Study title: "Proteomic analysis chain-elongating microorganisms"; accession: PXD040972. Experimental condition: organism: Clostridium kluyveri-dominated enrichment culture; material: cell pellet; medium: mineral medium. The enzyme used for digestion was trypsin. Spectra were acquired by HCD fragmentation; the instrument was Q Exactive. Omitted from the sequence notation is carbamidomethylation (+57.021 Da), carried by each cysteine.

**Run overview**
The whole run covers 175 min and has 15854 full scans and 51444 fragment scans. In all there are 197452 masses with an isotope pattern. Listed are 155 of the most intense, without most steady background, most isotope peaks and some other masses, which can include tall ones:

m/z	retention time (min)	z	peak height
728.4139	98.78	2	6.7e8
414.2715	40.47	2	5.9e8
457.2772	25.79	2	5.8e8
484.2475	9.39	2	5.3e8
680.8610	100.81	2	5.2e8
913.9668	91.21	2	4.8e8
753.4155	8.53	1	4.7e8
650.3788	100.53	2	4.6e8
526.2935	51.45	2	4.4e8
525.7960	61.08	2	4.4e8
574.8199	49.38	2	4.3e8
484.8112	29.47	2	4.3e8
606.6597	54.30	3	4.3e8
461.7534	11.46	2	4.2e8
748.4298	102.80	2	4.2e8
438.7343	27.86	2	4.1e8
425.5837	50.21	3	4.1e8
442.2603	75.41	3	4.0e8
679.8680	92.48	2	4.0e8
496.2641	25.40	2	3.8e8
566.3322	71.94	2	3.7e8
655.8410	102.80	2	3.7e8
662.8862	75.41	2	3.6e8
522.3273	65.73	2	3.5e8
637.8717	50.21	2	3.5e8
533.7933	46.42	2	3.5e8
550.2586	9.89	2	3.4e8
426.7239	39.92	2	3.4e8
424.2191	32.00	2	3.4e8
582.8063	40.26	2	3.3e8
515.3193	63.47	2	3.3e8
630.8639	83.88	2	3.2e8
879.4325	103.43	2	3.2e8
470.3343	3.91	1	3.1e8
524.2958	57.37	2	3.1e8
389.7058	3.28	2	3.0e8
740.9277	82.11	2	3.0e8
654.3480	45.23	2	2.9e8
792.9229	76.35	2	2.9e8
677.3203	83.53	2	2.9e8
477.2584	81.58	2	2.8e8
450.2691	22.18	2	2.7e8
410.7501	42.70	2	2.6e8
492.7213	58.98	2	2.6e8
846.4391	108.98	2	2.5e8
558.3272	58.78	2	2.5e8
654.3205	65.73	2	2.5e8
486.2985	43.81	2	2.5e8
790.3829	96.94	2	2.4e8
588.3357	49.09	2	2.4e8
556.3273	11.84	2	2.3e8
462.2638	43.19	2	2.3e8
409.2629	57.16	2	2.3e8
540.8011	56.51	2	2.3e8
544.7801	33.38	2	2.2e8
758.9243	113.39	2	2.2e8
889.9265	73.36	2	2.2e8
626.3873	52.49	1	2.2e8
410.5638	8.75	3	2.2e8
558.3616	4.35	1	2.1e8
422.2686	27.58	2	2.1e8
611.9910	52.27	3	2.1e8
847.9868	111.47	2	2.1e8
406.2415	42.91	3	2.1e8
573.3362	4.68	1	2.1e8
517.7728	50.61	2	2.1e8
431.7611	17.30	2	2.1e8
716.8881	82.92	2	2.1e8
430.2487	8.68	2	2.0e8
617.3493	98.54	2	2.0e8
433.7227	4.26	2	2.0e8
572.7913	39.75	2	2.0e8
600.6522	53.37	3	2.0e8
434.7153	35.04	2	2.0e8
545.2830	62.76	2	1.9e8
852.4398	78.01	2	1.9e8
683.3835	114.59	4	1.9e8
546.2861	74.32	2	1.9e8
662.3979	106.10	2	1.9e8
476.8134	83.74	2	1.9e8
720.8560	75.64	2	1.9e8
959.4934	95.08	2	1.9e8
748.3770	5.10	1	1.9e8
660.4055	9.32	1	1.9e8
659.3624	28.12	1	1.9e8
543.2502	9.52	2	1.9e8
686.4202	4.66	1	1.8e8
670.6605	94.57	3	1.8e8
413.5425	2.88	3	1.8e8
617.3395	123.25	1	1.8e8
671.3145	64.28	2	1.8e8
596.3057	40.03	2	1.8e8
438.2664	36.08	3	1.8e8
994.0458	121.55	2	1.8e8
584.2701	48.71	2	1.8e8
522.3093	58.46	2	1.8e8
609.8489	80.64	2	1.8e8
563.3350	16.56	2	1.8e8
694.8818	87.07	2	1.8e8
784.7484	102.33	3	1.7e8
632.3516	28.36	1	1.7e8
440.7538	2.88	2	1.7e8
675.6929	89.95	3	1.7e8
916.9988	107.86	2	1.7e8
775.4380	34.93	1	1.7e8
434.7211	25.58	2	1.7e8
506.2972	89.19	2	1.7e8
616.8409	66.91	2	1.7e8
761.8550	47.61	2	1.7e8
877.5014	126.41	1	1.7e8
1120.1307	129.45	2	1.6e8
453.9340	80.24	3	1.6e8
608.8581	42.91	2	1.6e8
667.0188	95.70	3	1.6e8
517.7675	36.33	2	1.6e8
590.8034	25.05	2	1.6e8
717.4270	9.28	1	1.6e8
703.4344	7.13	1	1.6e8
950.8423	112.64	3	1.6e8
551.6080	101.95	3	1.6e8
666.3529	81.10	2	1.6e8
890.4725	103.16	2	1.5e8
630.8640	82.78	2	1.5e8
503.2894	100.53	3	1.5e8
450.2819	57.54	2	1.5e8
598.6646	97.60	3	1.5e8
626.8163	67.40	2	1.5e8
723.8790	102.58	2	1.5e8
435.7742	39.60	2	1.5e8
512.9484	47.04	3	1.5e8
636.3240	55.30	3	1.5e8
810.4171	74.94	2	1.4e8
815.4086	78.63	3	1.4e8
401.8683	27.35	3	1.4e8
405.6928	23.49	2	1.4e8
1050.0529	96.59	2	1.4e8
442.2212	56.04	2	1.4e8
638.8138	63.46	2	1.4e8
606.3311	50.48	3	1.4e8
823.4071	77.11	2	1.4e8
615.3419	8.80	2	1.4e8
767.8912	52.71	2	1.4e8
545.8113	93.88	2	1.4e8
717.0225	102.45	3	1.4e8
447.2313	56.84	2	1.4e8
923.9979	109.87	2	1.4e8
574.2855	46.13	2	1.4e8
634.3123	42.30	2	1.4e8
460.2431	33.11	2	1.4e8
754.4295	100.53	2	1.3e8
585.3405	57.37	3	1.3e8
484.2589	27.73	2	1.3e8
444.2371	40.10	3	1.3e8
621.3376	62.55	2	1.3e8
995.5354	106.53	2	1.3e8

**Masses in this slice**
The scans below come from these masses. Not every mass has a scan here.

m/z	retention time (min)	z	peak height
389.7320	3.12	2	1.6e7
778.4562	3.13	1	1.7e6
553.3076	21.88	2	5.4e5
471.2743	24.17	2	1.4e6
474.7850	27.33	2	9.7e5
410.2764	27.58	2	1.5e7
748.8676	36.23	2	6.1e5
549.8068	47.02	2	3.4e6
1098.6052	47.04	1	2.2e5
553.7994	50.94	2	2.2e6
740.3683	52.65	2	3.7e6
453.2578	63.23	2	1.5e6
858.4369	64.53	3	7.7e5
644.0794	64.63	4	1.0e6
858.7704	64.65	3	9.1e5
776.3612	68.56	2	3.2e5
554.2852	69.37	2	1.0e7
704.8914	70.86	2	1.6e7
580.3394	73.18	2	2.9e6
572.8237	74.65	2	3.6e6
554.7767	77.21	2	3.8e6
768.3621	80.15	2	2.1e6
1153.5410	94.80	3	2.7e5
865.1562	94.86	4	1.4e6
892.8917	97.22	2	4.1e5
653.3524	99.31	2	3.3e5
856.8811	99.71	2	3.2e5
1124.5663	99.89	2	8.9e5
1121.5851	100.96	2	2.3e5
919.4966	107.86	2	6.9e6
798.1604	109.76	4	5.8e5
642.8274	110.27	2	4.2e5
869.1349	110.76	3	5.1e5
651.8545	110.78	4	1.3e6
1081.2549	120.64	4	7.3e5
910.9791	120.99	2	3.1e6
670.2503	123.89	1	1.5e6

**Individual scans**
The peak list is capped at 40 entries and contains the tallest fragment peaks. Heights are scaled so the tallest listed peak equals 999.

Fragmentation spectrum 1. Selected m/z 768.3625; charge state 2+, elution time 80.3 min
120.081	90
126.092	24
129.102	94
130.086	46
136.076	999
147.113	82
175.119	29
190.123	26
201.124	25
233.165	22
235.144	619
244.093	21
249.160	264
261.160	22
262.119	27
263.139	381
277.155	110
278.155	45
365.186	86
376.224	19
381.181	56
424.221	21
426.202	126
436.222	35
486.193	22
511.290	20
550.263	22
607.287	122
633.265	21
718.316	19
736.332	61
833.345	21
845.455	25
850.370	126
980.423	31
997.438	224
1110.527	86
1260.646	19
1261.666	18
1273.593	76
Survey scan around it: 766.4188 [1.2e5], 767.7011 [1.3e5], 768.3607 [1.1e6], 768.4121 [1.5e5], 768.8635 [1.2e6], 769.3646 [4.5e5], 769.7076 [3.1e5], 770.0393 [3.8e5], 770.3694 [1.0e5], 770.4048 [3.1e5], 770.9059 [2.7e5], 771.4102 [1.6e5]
Proposed peptide: YVYLFNEGNASMK
Probability correct: 0.99
Marked peaks: 120.081 is immonium F, 129.102 is y1-H2O, 130.086 is y1-NH3, 136.076 is immonium Y, 147.113 is y1, 233.165 is internal-LF-CO, 235.144 is a2, 244.093 is internal-NE, 249.160 is internal-YL-CO, 261.160 is internal-LF, 262.119 is internal-FN, 263.139 is b2, 277.155 is internal-YL, 278.155 is y2, 365.186 is y3, 376.224 is internal-VYL, 424.221 is internal-YLF, 426.202 is b3, 436.222 is y4, 550.263 is y5, 607.287 is y6, 718.316 is y7-H2O, 736.332 is y7, 833.345 is y8-NH3, 850.370 is y8, 980.423 is y9-NH3, 997.438 is y9, 1110.527 is y10, 1273.593 is y11

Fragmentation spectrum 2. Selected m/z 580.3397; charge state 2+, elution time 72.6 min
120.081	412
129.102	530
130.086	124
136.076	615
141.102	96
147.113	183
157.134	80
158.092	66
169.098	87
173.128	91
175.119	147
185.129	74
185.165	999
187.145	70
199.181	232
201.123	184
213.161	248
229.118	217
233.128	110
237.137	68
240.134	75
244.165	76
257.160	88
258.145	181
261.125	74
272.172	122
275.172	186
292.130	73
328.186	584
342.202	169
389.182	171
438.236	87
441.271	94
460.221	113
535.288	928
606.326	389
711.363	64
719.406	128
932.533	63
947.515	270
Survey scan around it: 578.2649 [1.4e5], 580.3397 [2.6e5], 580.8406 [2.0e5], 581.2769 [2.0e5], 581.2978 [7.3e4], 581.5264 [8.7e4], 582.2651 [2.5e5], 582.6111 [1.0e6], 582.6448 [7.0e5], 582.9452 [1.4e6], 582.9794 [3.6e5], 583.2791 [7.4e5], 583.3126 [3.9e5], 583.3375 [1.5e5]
Proposed peptide: VIDLIAPYQK
Probability correct: 0.99
Marked peaks: 129.102 is y1-H2O, 130.086 is y1-NH3, 136.076 is immonium Y, 141.102 is internal-AP-CO, 147.113 is y1, 157.134 is internal-IA-CO, 169.098 is internal-AP, 185.129 is internal-IA, 185.165 is a2, 201.123 is internal-ID-CO, 213.161 is b2, 229.118 is internal-ID, 233.128 is internal-PY-CO, 257.160 is y2-H2O, 258.145 is y2-NH3, 261.125 is internal-PY, 275.172 is y2, 292.130 is internal-YQ, 328.186 is b3, 342.202 is internal-IDL, 389.182 is internal-PYQ, 438.236 is y3, 441.271 is b4, 460.221 is internal-APYQ, 535.288 is y4, 606.326 is y5, 719.406 is y6, 947.515 is y8

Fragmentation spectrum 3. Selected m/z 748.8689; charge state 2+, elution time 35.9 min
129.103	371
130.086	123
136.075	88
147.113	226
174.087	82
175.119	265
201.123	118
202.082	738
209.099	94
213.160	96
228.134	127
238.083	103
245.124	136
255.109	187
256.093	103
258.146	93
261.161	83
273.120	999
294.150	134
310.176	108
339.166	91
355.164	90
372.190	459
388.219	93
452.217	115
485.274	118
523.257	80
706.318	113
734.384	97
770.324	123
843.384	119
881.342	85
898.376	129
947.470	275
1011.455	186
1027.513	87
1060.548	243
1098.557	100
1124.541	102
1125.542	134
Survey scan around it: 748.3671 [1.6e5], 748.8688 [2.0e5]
Proposed peptide: NSAVILQCSASAM(ox)K as its M+1 isotope
Probability correct: 0.99
Marked peaks: 129.103 is y1-H2O, 130.086 is y1-NH3, 147.113 is y1, 174.087 is a2, 202.082 is b2, 213.160 is internal-VI, 245.124 is a3, 255.109 is b3-H2O, 256.093 is b3-NH3, 258.146 is internal-SAV, 273.120 is b3, 294.150 is y2, 355.164 is b4-NH3, 372.190 is b4, 388.219 is y4-CH4SO, 452.217 is y4, 485.274 is b5, 523.257 is y5, 706.318 is y7-CH4SO, 770.324 is y7, 881.342 is y8-NH3, 898.376 is y8, 1011.455 is y9, 1060.548 is y10-CH4SO, 1124.541 is y10, 1125.542 is y10 13C

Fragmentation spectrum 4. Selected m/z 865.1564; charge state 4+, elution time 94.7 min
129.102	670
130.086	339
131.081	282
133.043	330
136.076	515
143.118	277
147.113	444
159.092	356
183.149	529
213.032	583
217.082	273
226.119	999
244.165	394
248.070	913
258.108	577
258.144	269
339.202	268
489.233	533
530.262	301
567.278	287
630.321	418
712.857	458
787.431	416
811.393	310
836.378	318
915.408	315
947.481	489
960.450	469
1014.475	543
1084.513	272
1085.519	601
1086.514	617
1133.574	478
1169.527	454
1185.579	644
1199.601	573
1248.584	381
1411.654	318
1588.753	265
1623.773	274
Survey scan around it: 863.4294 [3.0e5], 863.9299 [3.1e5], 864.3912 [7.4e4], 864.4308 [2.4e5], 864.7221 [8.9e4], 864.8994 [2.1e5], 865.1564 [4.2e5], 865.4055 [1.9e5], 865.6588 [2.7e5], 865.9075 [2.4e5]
Proposed peptide: SCTSSSTILSAHTSLCAAPIYDWGTEEQKQK as its M+1 isotope
Probability correct: 0.60
Marked peaks: 129.102 is y1-H2O, 130.086 is y1-NH3, 133.043 is immonium C(cam), 136.076 is immonium Y, 147.113 is y1, 159.092 is immonium W, 248.070 is b2, 258.144 is y2-NH3, 489.233 is internal-PIYD, 567.278 is y9(2+), 811.393 is y13(2+), 947.481 is y8, 1014.475 is b20-H2O(2+), 1133.574 is y9, 1248.584 is y10, 1411.654 is y11

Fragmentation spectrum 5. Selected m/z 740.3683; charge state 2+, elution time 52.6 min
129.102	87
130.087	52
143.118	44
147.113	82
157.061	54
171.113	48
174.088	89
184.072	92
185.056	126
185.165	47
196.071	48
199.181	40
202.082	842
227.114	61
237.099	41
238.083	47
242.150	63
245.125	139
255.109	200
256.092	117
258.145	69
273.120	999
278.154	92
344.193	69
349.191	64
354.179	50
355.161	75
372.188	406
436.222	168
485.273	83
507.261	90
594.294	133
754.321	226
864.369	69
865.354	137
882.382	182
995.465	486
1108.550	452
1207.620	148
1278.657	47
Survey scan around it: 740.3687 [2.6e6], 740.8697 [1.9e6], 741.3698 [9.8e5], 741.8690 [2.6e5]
Proposed peptide: NSAVILQCSASAMK
Probability correct: 0.99
Marked peaks: 129.102 is y1-H2O, 130.087 is y1-NH3, 143.118 is internal-AV-CO, 147.113 is y1, 171.113 is internal-AV, 174.088 is a2, 184.072 is b2-H2O, 185.056 is b2-NH3, 202.082 is b2, 242.150 is internal-LQ, 245.125 is a3, 255.109 is b3-H2O, 256.092 is b3-NH3, 258.145 is internal-SAV, 273.120 is b3, 278.154 is y2, 344.193 is a4, 349.191 is y3, 354.179 is b4-H2O, 355.161 is b4-NH3, 372.188 is b4, 436.222 is y4, 485.273 is b5, 507.261 is y5, 594.294 is y6, 754.321 is y7, 864.369 is y8-H2O, 865.354 is y8-NH3, 882.382 is y8, 995.465 is y9, 1108.550 is y10, 1207.620 is y11, 1278.657 is y12

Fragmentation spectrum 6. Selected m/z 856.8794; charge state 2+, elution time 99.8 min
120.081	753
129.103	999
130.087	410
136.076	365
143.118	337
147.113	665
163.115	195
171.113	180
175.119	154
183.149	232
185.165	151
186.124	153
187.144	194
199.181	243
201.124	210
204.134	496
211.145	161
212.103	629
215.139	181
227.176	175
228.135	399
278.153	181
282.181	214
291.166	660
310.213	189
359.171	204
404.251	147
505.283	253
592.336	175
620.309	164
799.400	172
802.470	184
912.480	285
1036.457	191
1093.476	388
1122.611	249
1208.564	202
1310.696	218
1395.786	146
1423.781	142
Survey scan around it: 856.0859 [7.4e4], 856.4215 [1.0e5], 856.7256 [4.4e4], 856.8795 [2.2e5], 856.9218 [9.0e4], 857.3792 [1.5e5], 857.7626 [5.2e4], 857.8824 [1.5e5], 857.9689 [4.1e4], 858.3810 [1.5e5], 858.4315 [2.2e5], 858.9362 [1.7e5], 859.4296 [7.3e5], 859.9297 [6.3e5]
Proposed peptide: GGFPNFGGGGNMN(deam)NLMK
Probability correct: 0.85
Marked peaks: 120.081 is immonium F, 129.103 is y1-H2O, 130.087 is y1-NH3, 147.113 is y1, 278.153 is y2, 359.171 is b4, 505.283 is y4, 620.309 is y5, 1036.457 is y10, 1093.476 is y11

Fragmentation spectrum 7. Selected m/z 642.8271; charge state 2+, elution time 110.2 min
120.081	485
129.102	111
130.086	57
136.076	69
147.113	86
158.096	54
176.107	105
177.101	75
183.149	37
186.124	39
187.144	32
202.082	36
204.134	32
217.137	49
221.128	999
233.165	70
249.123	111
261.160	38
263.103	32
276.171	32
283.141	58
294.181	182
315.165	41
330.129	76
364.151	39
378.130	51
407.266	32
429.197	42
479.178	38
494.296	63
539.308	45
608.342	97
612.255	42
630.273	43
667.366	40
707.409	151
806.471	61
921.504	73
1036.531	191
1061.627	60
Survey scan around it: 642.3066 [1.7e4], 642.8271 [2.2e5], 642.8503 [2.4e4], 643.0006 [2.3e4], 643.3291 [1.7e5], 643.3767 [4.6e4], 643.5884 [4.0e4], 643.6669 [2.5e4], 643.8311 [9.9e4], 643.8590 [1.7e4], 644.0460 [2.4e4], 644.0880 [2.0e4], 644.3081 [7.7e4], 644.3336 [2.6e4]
Proposed peptide: TFDDVVNSIFK
Probability correct: 0.99
Marked peaks: 120.081 is immonium F, 129.102 is y1-H2O, 130.086 is y1-NH3, 147.113 is y1, 202.082 is internal-NS, 221.128 is a2, 233.165 is internal-IF-CO, 249.123 is b2, 261.160 is internal-IF, 263.103 is internal-FD, 276.171 is y2-H2O, 294.181 is y2, 315.165 is internal-NSI, 330.129 is internal-DDV, 364.151 is b3, 378.130 is internal-FDD, 407.266 is y3, 429.197 is internal-DDVV, 479.178 is b4, 494.296 is y4, 608.342 is y5, 707.409 is y6, 806.471 is y7, 921.504 is y8, 1036.531 is y9

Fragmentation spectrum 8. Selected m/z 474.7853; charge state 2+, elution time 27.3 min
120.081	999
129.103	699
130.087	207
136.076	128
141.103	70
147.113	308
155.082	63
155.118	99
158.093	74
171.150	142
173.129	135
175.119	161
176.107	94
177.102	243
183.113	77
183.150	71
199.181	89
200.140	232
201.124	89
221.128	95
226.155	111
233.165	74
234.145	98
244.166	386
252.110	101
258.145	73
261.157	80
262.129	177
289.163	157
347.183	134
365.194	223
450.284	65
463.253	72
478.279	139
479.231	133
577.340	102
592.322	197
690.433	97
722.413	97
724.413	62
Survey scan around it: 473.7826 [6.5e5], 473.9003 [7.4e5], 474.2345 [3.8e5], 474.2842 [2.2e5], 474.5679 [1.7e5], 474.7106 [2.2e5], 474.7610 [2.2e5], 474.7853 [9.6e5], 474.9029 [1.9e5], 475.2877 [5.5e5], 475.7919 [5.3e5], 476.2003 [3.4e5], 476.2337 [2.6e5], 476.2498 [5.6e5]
Proposed peptide: NIHNLIPK
Probability correct: 0.99
Marked peaks: 129.103 is y1-H2O, 130.087 is y1-NH3, 147.113 is y1, 200.140 is a2, 226.155 is y2-H2O, 244.166 is y2, 347.183 is b3-H2O, 365.194 is b3, 478.279 is internal-IHNL, 592.322 is b5

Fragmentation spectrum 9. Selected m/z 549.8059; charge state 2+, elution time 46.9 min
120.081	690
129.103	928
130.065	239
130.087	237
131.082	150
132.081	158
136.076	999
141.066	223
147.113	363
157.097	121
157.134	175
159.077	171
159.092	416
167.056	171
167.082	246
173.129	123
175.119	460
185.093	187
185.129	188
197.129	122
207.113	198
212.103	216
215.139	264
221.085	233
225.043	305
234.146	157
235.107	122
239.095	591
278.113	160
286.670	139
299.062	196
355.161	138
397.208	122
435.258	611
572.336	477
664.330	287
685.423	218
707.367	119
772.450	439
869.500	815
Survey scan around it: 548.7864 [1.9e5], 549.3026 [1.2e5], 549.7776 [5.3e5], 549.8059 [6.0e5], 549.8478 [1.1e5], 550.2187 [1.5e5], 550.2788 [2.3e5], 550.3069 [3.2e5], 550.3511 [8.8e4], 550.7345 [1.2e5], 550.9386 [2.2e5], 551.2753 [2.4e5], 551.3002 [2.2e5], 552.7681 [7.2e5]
Proposed peptide: ASAPSLHFIR
Probability correct: 0.99
Marked peaks: 120.081 is immonium F, 131.082 is a2, 141.066 is b2-H2O, 157.097 is internal-PS-CO, 159.077 is b2, 167.082 is internal-PS-H2O, 175.119 is y1, 185.093 is internal-PS, 212.103 is b3-H2O, 397.208 is b8-H2O(2+), 435.258 is y7(2+), 572.336 is y4, 664.330 is b7, 685.423 is y5, 772.450 is y6, 869.500 is y7

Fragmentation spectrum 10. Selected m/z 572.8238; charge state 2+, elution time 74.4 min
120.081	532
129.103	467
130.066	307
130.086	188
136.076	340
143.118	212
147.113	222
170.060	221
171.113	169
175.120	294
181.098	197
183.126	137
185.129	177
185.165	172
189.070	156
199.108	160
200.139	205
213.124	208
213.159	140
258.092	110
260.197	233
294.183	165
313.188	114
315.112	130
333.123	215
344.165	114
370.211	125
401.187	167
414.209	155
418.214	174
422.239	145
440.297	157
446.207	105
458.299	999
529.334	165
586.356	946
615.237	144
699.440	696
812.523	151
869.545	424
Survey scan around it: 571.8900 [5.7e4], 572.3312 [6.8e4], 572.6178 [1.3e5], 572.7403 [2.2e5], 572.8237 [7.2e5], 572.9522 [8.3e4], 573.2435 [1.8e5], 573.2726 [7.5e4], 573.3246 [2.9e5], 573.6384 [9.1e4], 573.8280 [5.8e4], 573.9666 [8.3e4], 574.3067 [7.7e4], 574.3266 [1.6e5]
Proposed peptide: SGMGLLGAPTLK
Probability correct: 0.99
Marked peaks: 129.103 is y1-H2O, 130.086 is y1-NH3, 143.118 is internal-GL-CO, 147.113 is y1, 171.113 is internal-GL, 181.098 is internal-PT-H2O, 189.070 is internal-GM, 199.108 is internal-PT, 258.092 is b3-H2O, 260.197 is y2, 315.112 is b4-H2O, 333.123 is b4, 418.214 is a5, 446.207 is b5, 458.299 is y4, 529.334 is y5, 586.356 is y6, 699.440 is y7, 812.523 is y8, 869.545 is y9

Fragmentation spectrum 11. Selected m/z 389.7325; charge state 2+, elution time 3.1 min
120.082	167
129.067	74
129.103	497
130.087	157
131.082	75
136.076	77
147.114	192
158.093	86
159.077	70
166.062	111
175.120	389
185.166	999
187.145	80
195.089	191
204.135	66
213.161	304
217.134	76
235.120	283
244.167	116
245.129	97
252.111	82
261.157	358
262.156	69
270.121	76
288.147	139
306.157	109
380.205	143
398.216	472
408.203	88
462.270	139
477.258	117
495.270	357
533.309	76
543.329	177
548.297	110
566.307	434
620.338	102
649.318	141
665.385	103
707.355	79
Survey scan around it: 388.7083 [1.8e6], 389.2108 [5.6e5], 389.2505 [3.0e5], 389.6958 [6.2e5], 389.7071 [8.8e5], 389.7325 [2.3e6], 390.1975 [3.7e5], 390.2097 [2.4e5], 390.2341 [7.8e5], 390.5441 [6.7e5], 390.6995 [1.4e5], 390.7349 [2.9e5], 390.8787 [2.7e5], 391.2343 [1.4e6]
Proposed peptide: LVPAHGGK
Probability correct: 0.95
Marked peaks: 129.103 is y1-H2O, 130.087 is y1-NH3, 147.114 is y1, 185.166 is a2, 195.089 is internal-HG, 204.135 is y2, 213.161 is b2, 252.111 is internal-HGG, 261.157 is y3, 306.157 is internal-PAH, 380.205 is y4-H2O, 398.216 is y4, 566.307 is y6

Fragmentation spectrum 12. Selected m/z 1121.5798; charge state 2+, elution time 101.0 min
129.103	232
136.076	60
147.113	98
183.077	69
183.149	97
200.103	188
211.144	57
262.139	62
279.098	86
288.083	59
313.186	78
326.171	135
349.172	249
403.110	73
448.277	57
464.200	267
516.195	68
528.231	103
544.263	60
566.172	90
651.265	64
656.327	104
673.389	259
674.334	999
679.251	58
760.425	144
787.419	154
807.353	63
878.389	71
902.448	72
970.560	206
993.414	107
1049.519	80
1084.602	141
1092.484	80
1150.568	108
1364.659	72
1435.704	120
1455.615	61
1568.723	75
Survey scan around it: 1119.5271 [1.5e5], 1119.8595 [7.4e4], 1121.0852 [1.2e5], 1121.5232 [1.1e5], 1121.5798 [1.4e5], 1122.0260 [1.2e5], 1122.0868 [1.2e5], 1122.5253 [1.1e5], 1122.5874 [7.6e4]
Proposed peptide: AQISDLDIDSVNPISPQTSLK as its M+1 isotope
Probability correct: 0.90
Marked peaks: 129.103 is y1-H2O, 147.113 is y1, 183.077 is b2-NH3, 200.103 is b2, 313.186 is b3, 448.277 is y4, 673.389 is y6, 760.425 is y7, 970.560 is y9, 1084.602 is y10

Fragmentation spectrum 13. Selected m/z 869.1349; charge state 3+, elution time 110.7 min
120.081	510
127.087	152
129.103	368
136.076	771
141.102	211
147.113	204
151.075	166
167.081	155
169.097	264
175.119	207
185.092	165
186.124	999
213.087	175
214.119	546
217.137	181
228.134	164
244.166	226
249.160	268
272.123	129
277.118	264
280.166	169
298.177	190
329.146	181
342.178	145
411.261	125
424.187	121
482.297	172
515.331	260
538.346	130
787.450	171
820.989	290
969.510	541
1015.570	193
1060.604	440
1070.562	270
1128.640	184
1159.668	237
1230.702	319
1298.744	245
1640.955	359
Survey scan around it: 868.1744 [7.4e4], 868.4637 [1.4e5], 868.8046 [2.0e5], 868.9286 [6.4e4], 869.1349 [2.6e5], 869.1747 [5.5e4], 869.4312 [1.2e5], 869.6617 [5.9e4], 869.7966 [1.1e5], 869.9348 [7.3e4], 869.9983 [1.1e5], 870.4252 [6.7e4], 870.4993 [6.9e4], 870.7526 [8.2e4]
Proposed peptide: NVDSYEAAIPSLLAVSAVQHHLIR as its M+2 isotope
Probability correct: 0.90
Marked peaks: 136.076 is immonium Y, 167.081 is internal-PS-H2O, 175.119 is y1, 185.092 is internal-PS, 186.124 is a2, 214.119 is b2, 228.134 is internal-VQ, 272.123 is internal-EAA, 280.166 is internal-IPS-H2O, 298.177 is internal-IPS, 329.146 is b3, 411.261 is internal-IPSL, 482.297 is internal-PSLLA, 538.346 is y4, 820.989 is y15(2+), 1060.604 is y9, 1159.668 is y10, 1230.702 is y11, 1640.955 is y15

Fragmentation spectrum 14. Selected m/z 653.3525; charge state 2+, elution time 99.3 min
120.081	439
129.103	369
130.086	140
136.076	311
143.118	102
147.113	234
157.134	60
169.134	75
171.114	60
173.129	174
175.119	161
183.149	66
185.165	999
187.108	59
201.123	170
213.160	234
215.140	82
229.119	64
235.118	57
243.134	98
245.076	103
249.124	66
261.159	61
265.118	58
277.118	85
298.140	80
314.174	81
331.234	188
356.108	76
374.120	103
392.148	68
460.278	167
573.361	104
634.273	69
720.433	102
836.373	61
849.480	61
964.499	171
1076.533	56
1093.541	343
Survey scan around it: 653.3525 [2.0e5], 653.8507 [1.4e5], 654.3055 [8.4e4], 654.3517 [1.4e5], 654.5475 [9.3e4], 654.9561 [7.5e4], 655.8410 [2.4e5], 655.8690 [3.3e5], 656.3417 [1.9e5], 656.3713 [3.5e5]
Proposed peptide: LVEDEFIEALK
Probability correct: 0.99
Marked peaks: 120.081 is immonium F, 129.103 is y1-H2O, 130.086 is y1-NH3, 147.113 is y1, 185.165 is a2, 201.123 is internal-VE-CO, 213.160 is b2, 215.140 is internal-IE-CO, 229.119 is internal-VE, 243.134 is internal-IE, 245.076 is internal-ED, 249.124 is internal-EF-CO, 261.159 is internal-FI, 277.118 is internal-EF, 314.174 is internal-IEA, 331.234 is y3, 356.108 is internal-EDE-H2O, 374.120 is internal-EDE, 392.148 is internal-DEF, 460.278 is y4, 573.361 is y5, 720.433 is y6, 849.480 is y7, 964.499 is y8, 1093.541 is y9

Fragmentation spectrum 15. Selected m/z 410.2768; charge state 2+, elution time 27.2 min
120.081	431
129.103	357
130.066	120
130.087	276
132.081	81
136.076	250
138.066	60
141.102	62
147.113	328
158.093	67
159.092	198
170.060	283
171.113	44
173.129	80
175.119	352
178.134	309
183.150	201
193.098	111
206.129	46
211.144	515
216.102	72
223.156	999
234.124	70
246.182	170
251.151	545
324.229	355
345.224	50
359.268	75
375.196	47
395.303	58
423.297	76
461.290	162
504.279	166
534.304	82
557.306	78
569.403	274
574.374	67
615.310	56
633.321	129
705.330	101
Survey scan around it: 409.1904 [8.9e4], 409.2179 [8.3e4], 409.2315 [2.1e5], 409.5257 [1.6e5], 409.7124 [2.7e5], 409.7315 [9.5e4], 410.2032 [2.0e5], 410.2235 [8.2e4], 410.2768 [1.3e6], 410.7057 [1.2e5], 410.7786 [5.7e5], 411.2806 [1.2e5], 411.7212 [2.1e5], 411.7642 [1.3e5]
Proposed peptide: HIPVLLK
Probability correct: 0.75
Marked peaks: 129.103 is y1-H2O, 130.087 is y1-NH3, 147.113 is y1, 223.156 is a2, 251.151 is b2, 423.297 is internal-IPVL, 569.403 is y5

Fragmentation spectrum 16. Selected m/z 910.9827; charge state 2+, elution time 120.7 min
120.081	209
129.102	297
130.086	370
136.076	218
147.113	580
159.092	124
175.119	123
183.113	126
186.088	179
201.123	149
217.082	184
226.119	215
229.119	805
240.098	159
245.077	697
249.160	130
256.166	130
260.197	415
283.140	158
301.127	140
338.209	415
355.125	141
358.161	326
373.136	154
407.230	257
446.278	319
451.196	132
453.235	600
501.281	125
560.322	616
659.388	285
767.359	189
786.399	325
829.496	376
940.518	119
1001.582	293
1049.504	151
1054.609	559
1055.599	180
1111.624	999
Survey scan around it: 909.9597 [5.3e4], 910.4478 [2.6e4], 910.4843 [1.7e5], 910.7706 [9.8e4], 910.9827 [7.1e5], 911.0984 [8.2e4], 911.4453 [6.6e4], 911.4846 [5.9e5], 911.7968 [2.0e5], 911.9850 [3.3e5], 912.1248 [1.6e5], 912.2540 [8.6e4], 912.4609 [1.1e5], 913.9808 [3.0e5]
Proposed peptide: (pyro)-QILDEQGPQGLVNWIK
Probability correct: 0.99
Marked peaks: 129.102 is y1-H2O, 130.086 is y1-NH3, 147.113 is y1, 159.092 is immonium W, 186.088 is internal-QG, 201.123 is internal-LD-CO, 217.082 is internal-DE-CO, 226.119 is internal-PQ, 229.119 is internal-LD, 245.077 is internal-DE, 260.197 is y2, 283.140 is internal-QGP, 338.209 is b3, 355.125 is internal-DEQ-H2O, 358.161 is internal-LDE, 373.136 is internal-DEQ, 446.278 is y3, 453.235 is b4, 560.322 is y4, 659.388 is y5, 767.359 is b7, 829.496 is y7, 940.518 is y8-NH3, 1049.504 is b10, 1054.609 is y9, 1111.624 is y10

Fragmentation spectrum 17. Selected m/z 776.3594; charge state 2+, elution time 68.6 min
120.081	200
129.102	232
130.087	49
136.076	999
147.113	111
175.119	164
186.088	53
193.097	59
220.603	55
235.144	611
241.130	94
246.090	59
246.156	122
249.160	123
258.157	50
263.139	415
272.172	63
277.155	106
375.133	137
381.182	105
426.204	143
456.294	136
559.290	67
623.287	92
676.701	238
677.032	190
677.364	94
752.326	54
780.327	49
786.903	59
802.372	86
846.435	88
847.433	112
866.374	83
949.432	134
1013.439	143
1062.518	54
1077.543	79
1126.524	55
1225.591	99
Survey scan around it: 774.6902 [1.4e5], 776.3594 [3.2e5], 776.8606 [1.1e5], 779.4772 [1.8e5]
Against scan 1, this peptide measures about 15.99 Da heavier. Shared peaks include that scan's b2, b3 and y1. Shifted by that mass: scan 1's y3 to 381.182, y6 to 623.287, y7 to 752.326, y8 to 866.374, y9 to 1013.439.
Proposed peptide: YVYLFNEGNASM(ox)K
Probability correct: 0.99
Marked peaks: 120.081 is immonium F, 129.102 is y1-H2O, 130.087 is y1-NH3, 136.076 is immonium Y, 147.113 is y1, 186.088 is internal-NA, 235.144 is a2, 249.160 is internal-YL-CO, 263.139 is b2, 277.155 is internal-YL, 381.182 is y3, 426.204 is b3, 623.287 is y6, 752.326 is y7, 802.372 is y8-CH4SO, 866.374 is y8, 1013.439 is y9, 1062.518 is y10-CH4SO, 1126.524 is y10, 1225.591 is y11-CH4SO

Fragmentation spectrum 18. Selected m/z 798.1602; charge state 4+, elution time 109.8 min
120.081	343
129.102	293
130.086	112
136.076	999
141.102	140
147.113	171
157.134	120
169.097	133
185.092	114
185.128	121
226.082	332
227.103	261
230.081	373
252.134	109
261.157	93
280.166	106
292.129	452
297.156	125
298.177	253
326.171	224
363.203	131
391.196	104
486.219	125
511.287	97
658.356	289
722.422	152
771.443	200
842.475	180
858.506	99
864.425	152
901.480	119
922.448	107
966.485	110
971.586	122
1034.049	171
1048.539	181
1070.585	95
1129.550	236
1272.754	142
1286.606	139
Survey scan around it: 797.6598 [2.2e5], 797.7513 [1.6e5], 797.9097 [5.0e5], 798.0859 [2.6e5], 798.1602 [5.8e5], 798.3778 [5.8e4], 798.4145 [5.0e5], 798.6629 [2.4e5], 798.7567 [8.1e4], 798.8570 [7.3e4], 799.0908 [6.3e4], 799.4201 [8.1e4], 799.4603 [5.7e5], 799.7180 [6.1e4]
Proposed peptide: AGYVPGKDIFIALDPASTEIYEDGKYNLK as its M+2 isotope
Probability correct: 0.90
Marked peaks: 120.081 is immonium F, 129.102 is y1-H2O, 130.086 is y1-NH3, 136.076 is immonium Y, 141.102 is internal-PA-CO, 147.113 is y1, 157.134 is internal-IA-CO, 169.097 is internal-PA, 185.128 is internal-IA, 261.157 is internal-IF, 292.129 is b3, 326.171 is internal-LDP, 363.203 is a4, 391.196 is b4, 486.219 is internal-PASTE, 511.287 is internal-PGKDI, 658.356 is internal-PGKDIF, 722.422 is y6, 864.425 is y15(2+), 901.480 is b9, 966.485 is y8, 1048.539 is b10, 1129.550 is y9

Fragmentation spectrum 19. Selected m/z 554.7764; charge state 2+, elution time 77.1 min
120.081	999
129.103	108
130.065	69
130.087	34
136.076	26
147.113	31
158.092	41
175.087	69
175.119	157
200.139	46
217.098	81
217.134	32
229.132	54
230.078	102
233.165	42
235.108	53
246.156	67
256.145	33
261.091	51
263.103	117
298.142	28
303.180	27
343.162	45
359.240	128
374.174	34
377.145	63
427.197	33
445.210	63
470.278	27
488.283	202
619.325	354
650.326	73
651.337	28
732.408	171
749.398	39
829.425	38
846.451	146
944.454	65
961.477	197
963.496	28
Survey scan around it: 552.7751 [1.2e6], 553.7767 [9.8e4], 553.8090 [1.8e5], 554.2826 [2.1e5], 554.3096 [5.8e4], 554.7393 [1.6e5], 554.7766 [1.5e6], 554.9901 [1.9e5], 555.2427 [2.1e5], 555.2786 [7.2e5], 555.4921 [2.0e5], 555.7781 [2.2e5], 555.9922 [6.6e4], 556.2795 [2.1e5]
Proposed peptide: FN(deam)NLMEIAR
Probability correct: 0.99
Marked peaks: 120.081 is immonium F, 158.092 is y1-NH3, 175.119 is y1, 229.132 is y2-NH3, 230.078 is internal-N(deam)N, 235.108 is a2, 246.156 is y2, 261.091 is internal-ME, 263.103 is b2, 343.162 is internal-N(deam)NL, 359.240 is y3, 374.174 is internal-LME, 377.145 is b3, 445.210 is internal-MEIA, 488.283 is y4, 619.325 is y5, 732.408 is y6, 829.425 is y7-NH3, 846.451 is y7, 944.454 is y8-NH3, 961.477 is y8

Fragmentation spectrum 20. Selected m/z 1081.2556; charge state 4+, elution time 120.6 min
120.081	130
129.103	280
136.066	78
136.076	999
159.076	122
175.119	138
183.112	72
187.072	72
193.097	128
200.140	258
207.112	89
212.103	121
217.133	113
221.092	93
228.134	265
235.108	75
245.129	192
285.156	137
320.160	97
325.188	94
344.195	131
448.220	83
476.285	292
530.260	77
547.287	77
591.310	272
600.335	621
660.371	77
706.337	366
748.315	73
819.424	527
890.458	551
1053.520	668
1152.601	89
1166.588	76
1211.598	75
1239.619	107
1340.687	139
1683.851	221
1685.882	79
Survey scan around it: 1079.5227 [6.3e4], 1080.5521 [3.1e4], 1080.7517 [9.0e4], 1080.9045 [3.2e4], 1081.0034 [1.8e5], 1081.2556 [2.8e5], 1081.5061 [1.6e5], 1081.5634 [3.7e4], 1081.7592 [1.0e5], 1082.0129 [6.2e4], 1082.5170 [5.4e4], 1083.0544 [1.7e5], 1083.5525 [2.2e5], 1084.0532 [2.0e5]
Proposed peptide: DAYGNNIEEDTYESFELTEDSSKPFVTSVYALDDSTIR as its M+1 isotope
Probability correct: 0.80
Marked peaks: 120.081 is immonium F, 136.076 is immonium Y, 159.076 is a2, 175.119 is y1, 187.072 is b2, 193.097 is internal-YG-CO, 200.140 is internal-NI-CO, 207.112 is internal-AY-CO, 217.133 is internal-PF-CO, 221.092 is internal-YG, 228.134 is internal-NI, 235.108 is internal-AY, 245.129 is internal-PF, 344.195 is internal-PFV, 476.285 is y4, 591.310 is y5, 706.337 is y6, 819.424 is y7, 890.458 is y8, 1053.520 is y9, 1152.601 is y10, 1239.619 is y11, 1340.687 is y12, 1683.851 is y15

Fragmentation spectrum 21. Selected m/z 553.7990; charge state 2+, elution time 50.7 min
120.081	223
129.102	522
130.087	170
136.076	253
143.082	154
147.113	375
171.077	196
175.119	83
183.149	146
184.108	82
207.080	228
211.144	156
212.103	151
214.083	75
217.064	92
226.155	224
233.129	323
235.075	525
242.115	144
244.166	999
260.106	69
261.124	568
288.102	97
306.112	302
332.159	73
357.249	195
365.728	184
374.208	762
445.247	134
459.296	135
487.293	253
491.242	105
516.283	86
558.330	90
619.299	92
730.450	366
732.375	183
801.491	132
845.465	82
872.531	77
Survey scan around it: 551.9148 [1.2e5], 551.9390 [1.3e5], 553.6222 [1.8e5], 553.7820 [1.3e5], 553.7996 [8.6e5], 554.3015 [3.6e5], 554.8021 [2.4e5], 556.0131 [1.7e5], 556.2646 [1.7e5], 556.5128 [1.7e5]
Proposed peptide: M(ox)SAAPYLLPK
Probability correct: 0.99
Marked peaks: 129.102 is y1-H2O, 130.087 is y1-NH3, 136.076 is immonium Y, 143.082 is internal-AA, 147.113 is y1, 171.077 is b2-CH4SO, 183.149 is internal-LP-CO, 207.080 is a2, 211.144 is internal-LP, 217.064 is b2-H2O, 226.155 is y2-H2O, 233.129 is internal-PY-CO, 235.075 is b2, 242.115 is b3-CH4SO, 244.166 is y2, 261.124 is internal-PY, 288.102 is b3-H2O, 306.112 is b3, 332.159 is internal-APY, 357.249 is y3, 365.728 is y6(2+), 374.208 is internal-PYL, 445.247 is internal-APYL, 487.293 is internal-PYLL, 730.450 is y6, 801.491 is y7, 872.531 is y8

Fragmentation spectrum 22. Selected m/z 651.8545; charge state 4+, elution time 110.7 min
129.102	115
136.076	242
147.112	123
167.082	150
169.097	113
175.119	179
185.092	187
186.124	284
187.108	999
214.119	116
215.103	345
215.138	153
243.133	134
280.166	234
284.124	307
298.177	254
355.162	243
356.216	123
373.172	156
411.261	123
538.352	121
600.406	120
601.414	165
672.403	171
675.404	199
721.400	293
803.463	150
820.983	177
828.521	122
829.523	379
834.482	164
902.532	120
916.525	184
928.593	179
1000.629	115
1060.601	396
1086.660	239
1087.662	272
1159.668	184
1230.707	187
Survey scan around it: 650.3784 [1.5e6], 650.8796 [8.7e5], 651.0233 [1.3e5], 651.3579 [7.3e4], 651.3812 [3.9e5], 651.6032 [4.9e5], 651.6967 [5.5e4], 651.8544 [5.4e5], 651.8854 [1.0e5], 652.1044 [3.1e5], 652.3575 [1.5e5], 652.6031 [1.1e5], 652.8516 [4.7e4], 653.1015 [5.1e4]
Proposed peptide: NVDSYEAAIPSLLAVSAVQHHLIR as its M+1 isotope
Probability correct: 0.90
Marked peaks: 136.076 is immonium Y, 175.119 is y1, 186.124 is a2, 214.119 is b2, 280.166 is internal-IPS-H2O, 298.177 is internal-IPS, 411.261 is internal-IPSL, 538.352 is y4, 672.403 is y12(2+), 675.404 is y5, 803.463 is y6, 820.983 is y15(2+), 902.532 is y7, 1060.601 is y9, 1159.668 is y10, 1230.707 is y11

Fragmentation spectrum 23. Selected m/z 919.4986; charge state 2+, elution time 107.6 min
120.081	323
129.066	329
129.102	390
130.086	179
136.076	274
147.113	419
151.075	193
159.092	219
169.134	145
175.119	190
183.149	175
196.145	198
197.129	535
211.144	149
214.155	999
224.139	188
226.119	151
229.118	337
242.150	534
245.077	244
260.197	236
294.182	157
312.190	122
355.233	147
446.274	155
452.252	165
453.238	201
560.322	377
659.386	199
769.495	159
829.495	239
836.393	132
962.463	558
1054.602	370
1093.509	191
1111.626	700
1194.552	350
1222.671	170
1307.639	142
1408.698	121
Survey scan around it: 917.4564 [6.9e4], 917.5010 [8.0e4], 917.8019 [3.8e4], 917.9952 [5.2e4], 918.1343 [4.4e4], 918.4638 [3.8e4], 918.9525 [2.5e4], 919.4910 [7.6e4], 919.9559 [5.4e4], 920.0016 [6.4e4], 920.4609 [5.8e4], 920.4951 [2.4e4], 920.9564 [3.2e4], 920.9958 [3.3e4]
Against scan 16, the neutral mass is about 17.03 Da heavier. Shared peaks include that scan's y1, y2, y3, y4, y5, y7, y9 and y10. Moved by the same mass: that scan's b3 to 355.233.
Proposed peptide: QILDEQGPQGLVNWIK
Probability correct: 0.99
Marked peaks: 129.102 is y1-H2O, 130.086 is y1-NH3, 147.113 is y1, 159.092 is immonium W, 214.155 is a2, 224.139 is b2-H2O, 226.119 is internal-PQ, 229.118 is internal-LD, 242.150 is b2, 245.077 is internal-DE, 260.197 is y2, 355.233 is b3, 446.274 is y3, 452.252 is b4-H2O, 453.238 is b4-NH3, 560.322 is y4, 659.386 is y5, 829.495 is y7, 1054.602 is y9, 1111.626 is y10, 1222.671 is y11-NH3

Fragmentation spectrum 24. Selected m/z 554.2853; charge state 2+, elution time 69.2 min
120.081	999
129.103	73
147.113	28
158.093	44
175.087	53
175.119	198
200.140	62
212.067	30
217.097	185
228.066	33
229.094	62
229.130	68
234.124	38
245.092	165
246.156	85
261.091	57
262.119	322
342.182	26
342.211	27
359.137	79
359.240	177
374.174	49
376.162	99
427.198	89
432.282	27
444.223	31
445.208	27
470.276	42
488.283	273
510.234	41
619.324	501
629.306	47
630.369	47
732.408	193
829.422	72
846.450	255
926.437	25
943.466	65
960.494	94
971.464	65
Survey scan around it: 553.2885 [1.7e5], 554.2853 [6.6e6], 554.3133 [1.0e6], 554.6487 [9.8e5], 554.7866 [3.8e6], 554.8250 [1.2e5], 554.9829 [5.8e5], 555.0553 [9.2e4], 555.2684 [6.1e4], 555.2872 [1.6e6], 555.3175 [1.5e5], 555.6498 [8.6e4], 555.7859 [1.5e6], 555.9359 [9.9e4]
Compared with scan 19, this peptide measures about 0.98 Da lighter. Shared peaks include scan 19's y1, y2, y3, y4, y5, y6 and y7. Shifted by that mass: scan 19's b2 to 262.119, b3 to 376.162, y8 to 960.494.
Proposed peptide: FNNLMEIAR
Probability correct: 0.99
Marked peaks: 120.081 is immonium F, 158.093 is y1-NH3, 175.119 is y1, 229.094 is internal-NN, 229.130 is y2-NH3, 234.124 is a2, 245.092 is b2-NH3, 246.156 is y2, 261.091 is internal-ME, 262.119 is b2, 342.211 is y3-NH3, 359.137 is b3-NH3, 359.240 is y3, 374.174 is internal-LME, 376.162 is b3, 470.276 is y4-H2O, 488.283 is y4, 619.324 is y5, 732.408 is y6, 829.422 is y7-NH3, 846.450 is y7, 943.466 is y8-NH3, 960.494 is y8

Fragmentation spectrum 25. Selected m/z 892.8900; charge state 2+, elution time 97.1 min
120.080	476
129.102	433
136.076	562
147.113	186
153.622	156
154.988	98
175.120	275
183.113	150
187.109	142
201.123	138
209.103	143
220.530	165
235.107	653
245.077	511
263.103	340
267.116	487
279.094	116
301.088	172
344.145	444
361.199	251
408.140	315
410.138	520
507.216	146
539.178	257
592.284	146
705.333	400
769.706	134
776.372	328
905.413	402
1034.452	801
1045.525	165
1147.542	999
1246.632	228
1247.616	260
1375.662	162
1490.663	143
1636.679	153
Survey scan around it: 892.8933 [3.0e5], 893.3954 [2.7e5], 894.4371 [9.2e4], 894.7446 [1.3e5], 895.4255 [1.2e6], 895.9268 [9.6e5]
Proposed peptide: MYDEVLEEAGGTEWR
Probability correct: 0.99
Marked peaks: 136.076 is immonium Y, 175.120 is y1, 245.077 is internal-DE, 267.116 is a2, 344.145 is internal-DEV, 361.199 is y2, 408.140 is internal-YDE, 410.138 is b3, 539.178 is b4, 705.333 is y6, 776.372 is y7, 905.413 is y8, 1034.452 is y9, 1147.542 is y10, 1375.662 is y12, 1490.663 is y13

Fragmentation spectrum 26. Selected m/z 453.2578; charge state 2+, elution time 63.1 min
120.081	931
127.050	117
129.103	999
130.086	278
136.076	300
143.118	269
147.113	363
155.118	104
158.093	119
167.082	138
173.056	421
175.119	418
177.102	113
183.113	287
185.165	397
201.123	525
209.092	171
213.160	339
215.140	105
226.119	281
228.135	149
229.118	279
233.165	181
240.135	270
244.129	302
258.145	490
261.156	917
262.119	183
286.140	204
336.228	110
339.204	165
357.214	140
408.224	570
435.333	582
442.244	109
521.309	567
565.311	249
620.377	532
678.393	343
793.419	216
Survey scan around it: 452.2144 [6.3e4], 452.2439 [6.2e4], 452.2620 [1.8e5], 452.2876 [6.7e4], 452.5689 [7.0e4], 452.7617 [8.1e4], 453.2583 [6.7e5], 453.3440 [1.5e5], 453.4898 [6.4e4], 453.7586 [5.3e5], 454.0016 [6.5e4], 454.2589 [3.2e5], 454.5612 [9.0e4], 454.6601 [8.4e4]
Proposed peptide: GDLVLFNK
Probability correct: 0.99
Marked peaks: 120.081 is immonium F, 129.103 is y1-H2O, 130.086 is y1-NH3, 147.113 is y1, 173.056 is b2, 185.165 is internal-LV-CO, 201.123 is internal-DL-CO, 213.160 is internal-LV, 229.118 is internal-DL, 244.129 is y2-NH3, 258.145 is a3, 261.156 is y2, 262.119 is internal-FN, 286.140 is b3, 408.224 is y3, 521.309 is y4, 620.377 is y5

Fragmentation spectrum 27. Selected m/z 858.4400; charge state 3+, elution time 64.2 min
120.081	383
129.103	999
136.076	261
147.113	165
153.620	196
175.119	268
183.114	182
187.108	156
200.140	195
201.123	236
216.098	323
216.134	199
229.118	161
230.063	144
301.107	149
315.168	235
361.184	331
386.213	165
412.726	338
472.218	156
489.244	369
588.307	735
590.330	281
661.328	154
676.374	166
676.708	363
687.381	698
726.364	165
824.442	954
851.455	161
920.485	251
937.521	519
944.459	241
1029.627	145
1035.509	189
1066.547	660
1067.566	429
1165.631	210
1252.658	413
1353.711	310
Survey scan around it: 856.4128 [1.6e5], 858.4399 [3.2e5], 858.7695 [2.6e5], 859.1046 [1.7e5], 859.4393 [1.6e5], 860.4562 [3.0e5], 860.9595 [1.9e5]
Proposed peptide: KSQVFSTAADGQTSVEIHVVQGER
Probability correct: 0.99
Marked peaks: 120.081 is immonium F, 175.119 is y1, 187.108 is internal-SV, 201.123 is internal-VE-CO, 216.098 is internal-SQ, 216.134 is b2, 229.118 is internal-VE, 315.168 is internal-SQV, 361.184 is y3, 412.726 is y7(2+), 472.218 is y4-NH3, 489.244 is y4, 588.307 is y5, 590.330 is b5, 661.328 is b13(2+), 687.381 is y6, 824.442 is y7, 920.485 is b9, 937.521 is y8, 1035.509 is b10, 1165.631 is y10, 1252.658 is y11, 1353.711 is y12

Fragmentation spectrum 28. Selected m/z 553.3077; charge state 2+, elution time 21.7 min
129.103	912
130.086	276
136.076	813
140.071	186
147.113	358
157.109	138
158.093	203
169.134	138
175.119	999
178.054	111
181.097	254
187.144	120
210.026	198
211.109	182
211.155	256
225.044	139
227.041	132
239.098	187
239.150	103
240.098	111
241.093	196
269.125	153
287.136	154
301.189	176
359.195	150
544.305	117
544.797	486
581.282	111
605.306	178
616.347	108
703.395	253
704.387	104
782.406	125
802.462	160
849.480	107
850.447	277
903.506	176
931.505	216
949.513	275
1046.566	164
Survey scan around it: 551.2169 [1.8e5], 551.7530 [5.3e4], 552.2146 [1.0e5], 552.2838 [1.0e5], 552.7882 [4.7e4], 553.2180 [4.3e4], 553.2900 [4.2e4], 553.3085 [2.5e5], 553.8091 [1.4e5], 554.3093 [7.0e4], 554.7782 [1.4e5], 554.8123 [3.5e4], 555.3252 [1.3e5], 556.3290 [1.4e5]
Proposed peptide: RVAYGVGVER
Probability correct: 0.99
Marked peaks: 136.076 is immonium Y, 157.109 is y1-H2O, 158.093 is y1-NH3, 175.119 is y1, 239.150 is b2-NH3, 287.136 is y2-NH3, 544.305 is precursor-H2O(2+), 544.797 is precursor-NH3(2+), 616.347 is y6, 703.395 is b7, 802.462 is b8, 850.447 is y8, 903.506 is a9, 931.505 is b9, 949.513 is y9

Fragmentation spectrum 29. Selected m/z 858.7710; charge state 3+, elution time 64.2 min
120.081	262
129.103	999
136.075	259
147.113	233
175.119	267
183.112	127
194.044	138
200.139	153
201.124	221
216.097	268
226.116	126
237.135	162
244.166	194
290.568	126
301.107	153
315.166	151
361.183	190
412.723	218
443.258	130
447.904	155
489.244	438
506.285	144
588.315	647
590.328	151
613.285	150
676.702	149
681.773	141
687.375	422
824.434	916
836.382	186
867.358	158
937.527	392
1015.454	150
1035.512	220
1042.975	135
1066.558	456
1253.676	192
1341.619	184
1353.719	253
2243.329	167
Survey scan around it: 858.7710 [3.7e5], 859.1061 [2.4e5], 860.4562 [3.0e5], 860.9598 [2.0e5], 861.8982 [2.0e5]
Proposed peptide: KSQVFSTAADGQTSVEIHVVQGER as its M+1 isotope
Probability correct: 0.98
Marked peaks: 120.081 is immonium F, 175.119 is y1, 216.097 is internal-SQ, 237.135 is internal-HV, 315.166 is internal-SQV, 361.183 is y3, 412.723 is y7(2+), 443.258 is b4, 489.244 is y4, 588.315 is y5, 590.328 is b5, 687.375 is y6, 824.434 is y7, 937.527 is y8, 1035.512 is b10, 1066.558 is y9, 1353.719 is y12

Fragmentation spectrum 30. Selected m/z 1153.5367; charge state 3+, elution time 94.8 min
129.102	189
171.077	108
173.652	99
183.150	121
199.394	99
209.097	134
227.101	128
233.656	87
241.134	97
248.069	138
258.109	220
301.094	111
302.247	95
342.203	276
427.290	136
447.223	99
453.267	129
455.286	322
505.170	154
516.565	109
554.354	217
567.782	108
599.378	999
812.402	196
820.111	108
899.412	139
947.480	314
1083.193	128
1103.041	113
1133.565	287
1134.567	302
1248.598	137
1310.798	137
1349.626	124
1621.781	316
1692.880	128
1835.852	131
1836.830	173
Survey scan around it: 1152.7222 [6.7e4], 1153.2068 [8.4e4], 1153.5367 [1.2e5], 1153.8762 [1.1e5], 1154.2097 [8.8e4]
Proposed peptide: SCTSSSTILSAHTSLCAAPIYDWGTEEQKQK as its M+2 isotope
Probability correct: 0.60
Marked peaks: 129.102 is y1-H2O, 248.069 is b2, 505.170 is b5-H2O, 947.480 is y8, 1133.565 is y9, 1134.567 is y9 13C, 1248.598 is y10, 1621.781 is y13, 1835.852 is b18

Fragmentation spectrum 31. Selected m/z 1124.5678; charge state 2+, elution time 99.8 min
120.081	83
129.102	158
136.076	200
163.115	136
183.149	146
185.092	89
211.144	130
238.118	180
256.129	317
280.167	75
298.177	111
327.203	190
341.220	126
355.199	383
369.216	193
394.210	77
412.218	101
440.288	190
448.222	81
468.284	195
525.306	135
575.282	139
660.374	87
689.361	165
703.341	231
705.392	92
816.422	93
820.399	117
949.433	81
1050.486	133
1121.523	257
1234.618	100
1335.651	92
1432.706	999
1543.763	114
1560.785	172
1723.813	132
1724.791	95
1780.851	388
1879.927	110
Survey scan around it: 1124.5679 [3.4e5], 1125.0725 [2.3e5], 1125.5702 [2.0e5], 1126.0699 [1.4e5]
Proposed peptide: IPSAVGYQPTLATEMGSLQER
Probability correct: 0.99
Marked peaks: 136.076 is immonium Y, 183.149 is a2, 185.092 is internal-PS, 211.144 is b2, 238.118 is internal-PSA-H2O, 256.129 is internal-PSA, 280.167 is b3-H2O, 298.177 is b3, 341.220 is a4, 355.199 is internal-PSAV, 369.216 is b4, 412.218 is internal-PSAVG, 440.288 is a5, 448.222 is internal-VGYQ, 468.284 is b5, 525.306 is b6, 575.282 is internal-PSAVGY, 689.361 is y6, 816.422 is b8, 820.399 is y7, 949.433 is y8, 1050.486 is y9, 1121.523 is y10, 1234.618 is y11, 1335.651 is y12, 1432.706 is y13, 1543.763 is y14-NH3, 1560.785 is y14, 1723.813 is y15, 1780.851 is y16, 1879.927 is y17

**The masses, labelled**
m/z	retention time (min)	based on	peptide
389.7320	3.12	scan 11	LVPAHGGK
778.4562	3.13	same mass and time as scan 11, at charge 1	LVPAHGGK
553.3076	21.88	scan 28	RVAYGVGVER
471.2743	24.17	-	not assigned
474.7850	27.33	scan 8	NIHNLIPK
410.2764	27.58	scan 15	HIPVLLK (uncertain)
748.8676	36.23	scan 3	NSAVILQCSASAM(ox)K as its M+1 isotope
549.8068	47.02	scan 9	ASAPSLHFIR
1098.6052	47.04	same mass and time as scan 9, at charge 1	ASAPSLHFIR
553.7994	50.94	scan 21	M(ox)SAAPYLLPK
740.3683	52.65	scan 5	NSAVILQCSASAMK
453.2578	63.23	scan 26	GDLVLFNK
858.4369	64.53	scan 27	KSQVFSTAADGQTSVEIHVVQGER
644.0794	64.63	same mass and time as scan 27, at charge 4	KSQVFSTAADGQTSVEIHVVQGER
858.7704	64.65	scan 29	KSQVFSTAADGQTSVEIHVVQGER as its M+1 isotope
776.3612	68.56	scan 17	YVYLFNEGNASM(ox)K
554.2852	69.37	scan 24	FNNLMEIAR
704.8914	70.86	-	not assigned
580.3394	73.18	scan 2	VIDLIAPYQK
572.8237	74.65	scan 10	SGMGLLGAPTLK
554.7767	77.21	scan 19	FN(deam)NLMEIAR
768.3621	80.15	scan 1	YVYLFNEGNASMK
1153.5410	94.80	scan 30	SCTSSSTILSAHTSLCAAPIYDWGTEEQKQK as its M+2 isotope (uncertain)
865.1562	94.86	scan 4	SCTSSSTILSAHTSLCAAPIYDWGTEEQKQK as its M+1 isotope (uncertain)
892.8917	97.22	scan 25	MYDEVLEEAGGTEWR
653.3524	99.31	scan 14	LVEDEFIEALK
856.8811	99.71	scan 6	GGFPNFGGGGNMN(deam)NLMK
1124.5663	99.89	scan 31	IPSAVGYQPTLATEMGSLQER
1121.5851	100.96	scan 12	AQISDLDIDSVNPISPQTSLK as its M+1 isotope
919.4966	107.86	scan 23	QILDEQGPQGLVNWIK
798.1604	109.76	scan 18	AGYVPGKDIFIALDPASTEIYEDGKYNLK as its M+2 isotope
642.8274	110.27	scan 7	TFDDVVNSIFK
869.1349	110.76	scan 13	NVDSYEAAIPSLLAVSAVQHHLIR as its M+2 isotope
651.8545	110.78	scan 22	NVDSYEAAIPSLLAVSAVQHHLIR as its M+1 isotope
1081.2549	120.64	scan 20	DAYGNNIEEDTYESFELTEDSSKPFVTSVYALDDSTIR as its M+1 isotope (uncertain)
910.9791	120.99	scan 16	(pyro)-QILDEQGPQGLVNWIK
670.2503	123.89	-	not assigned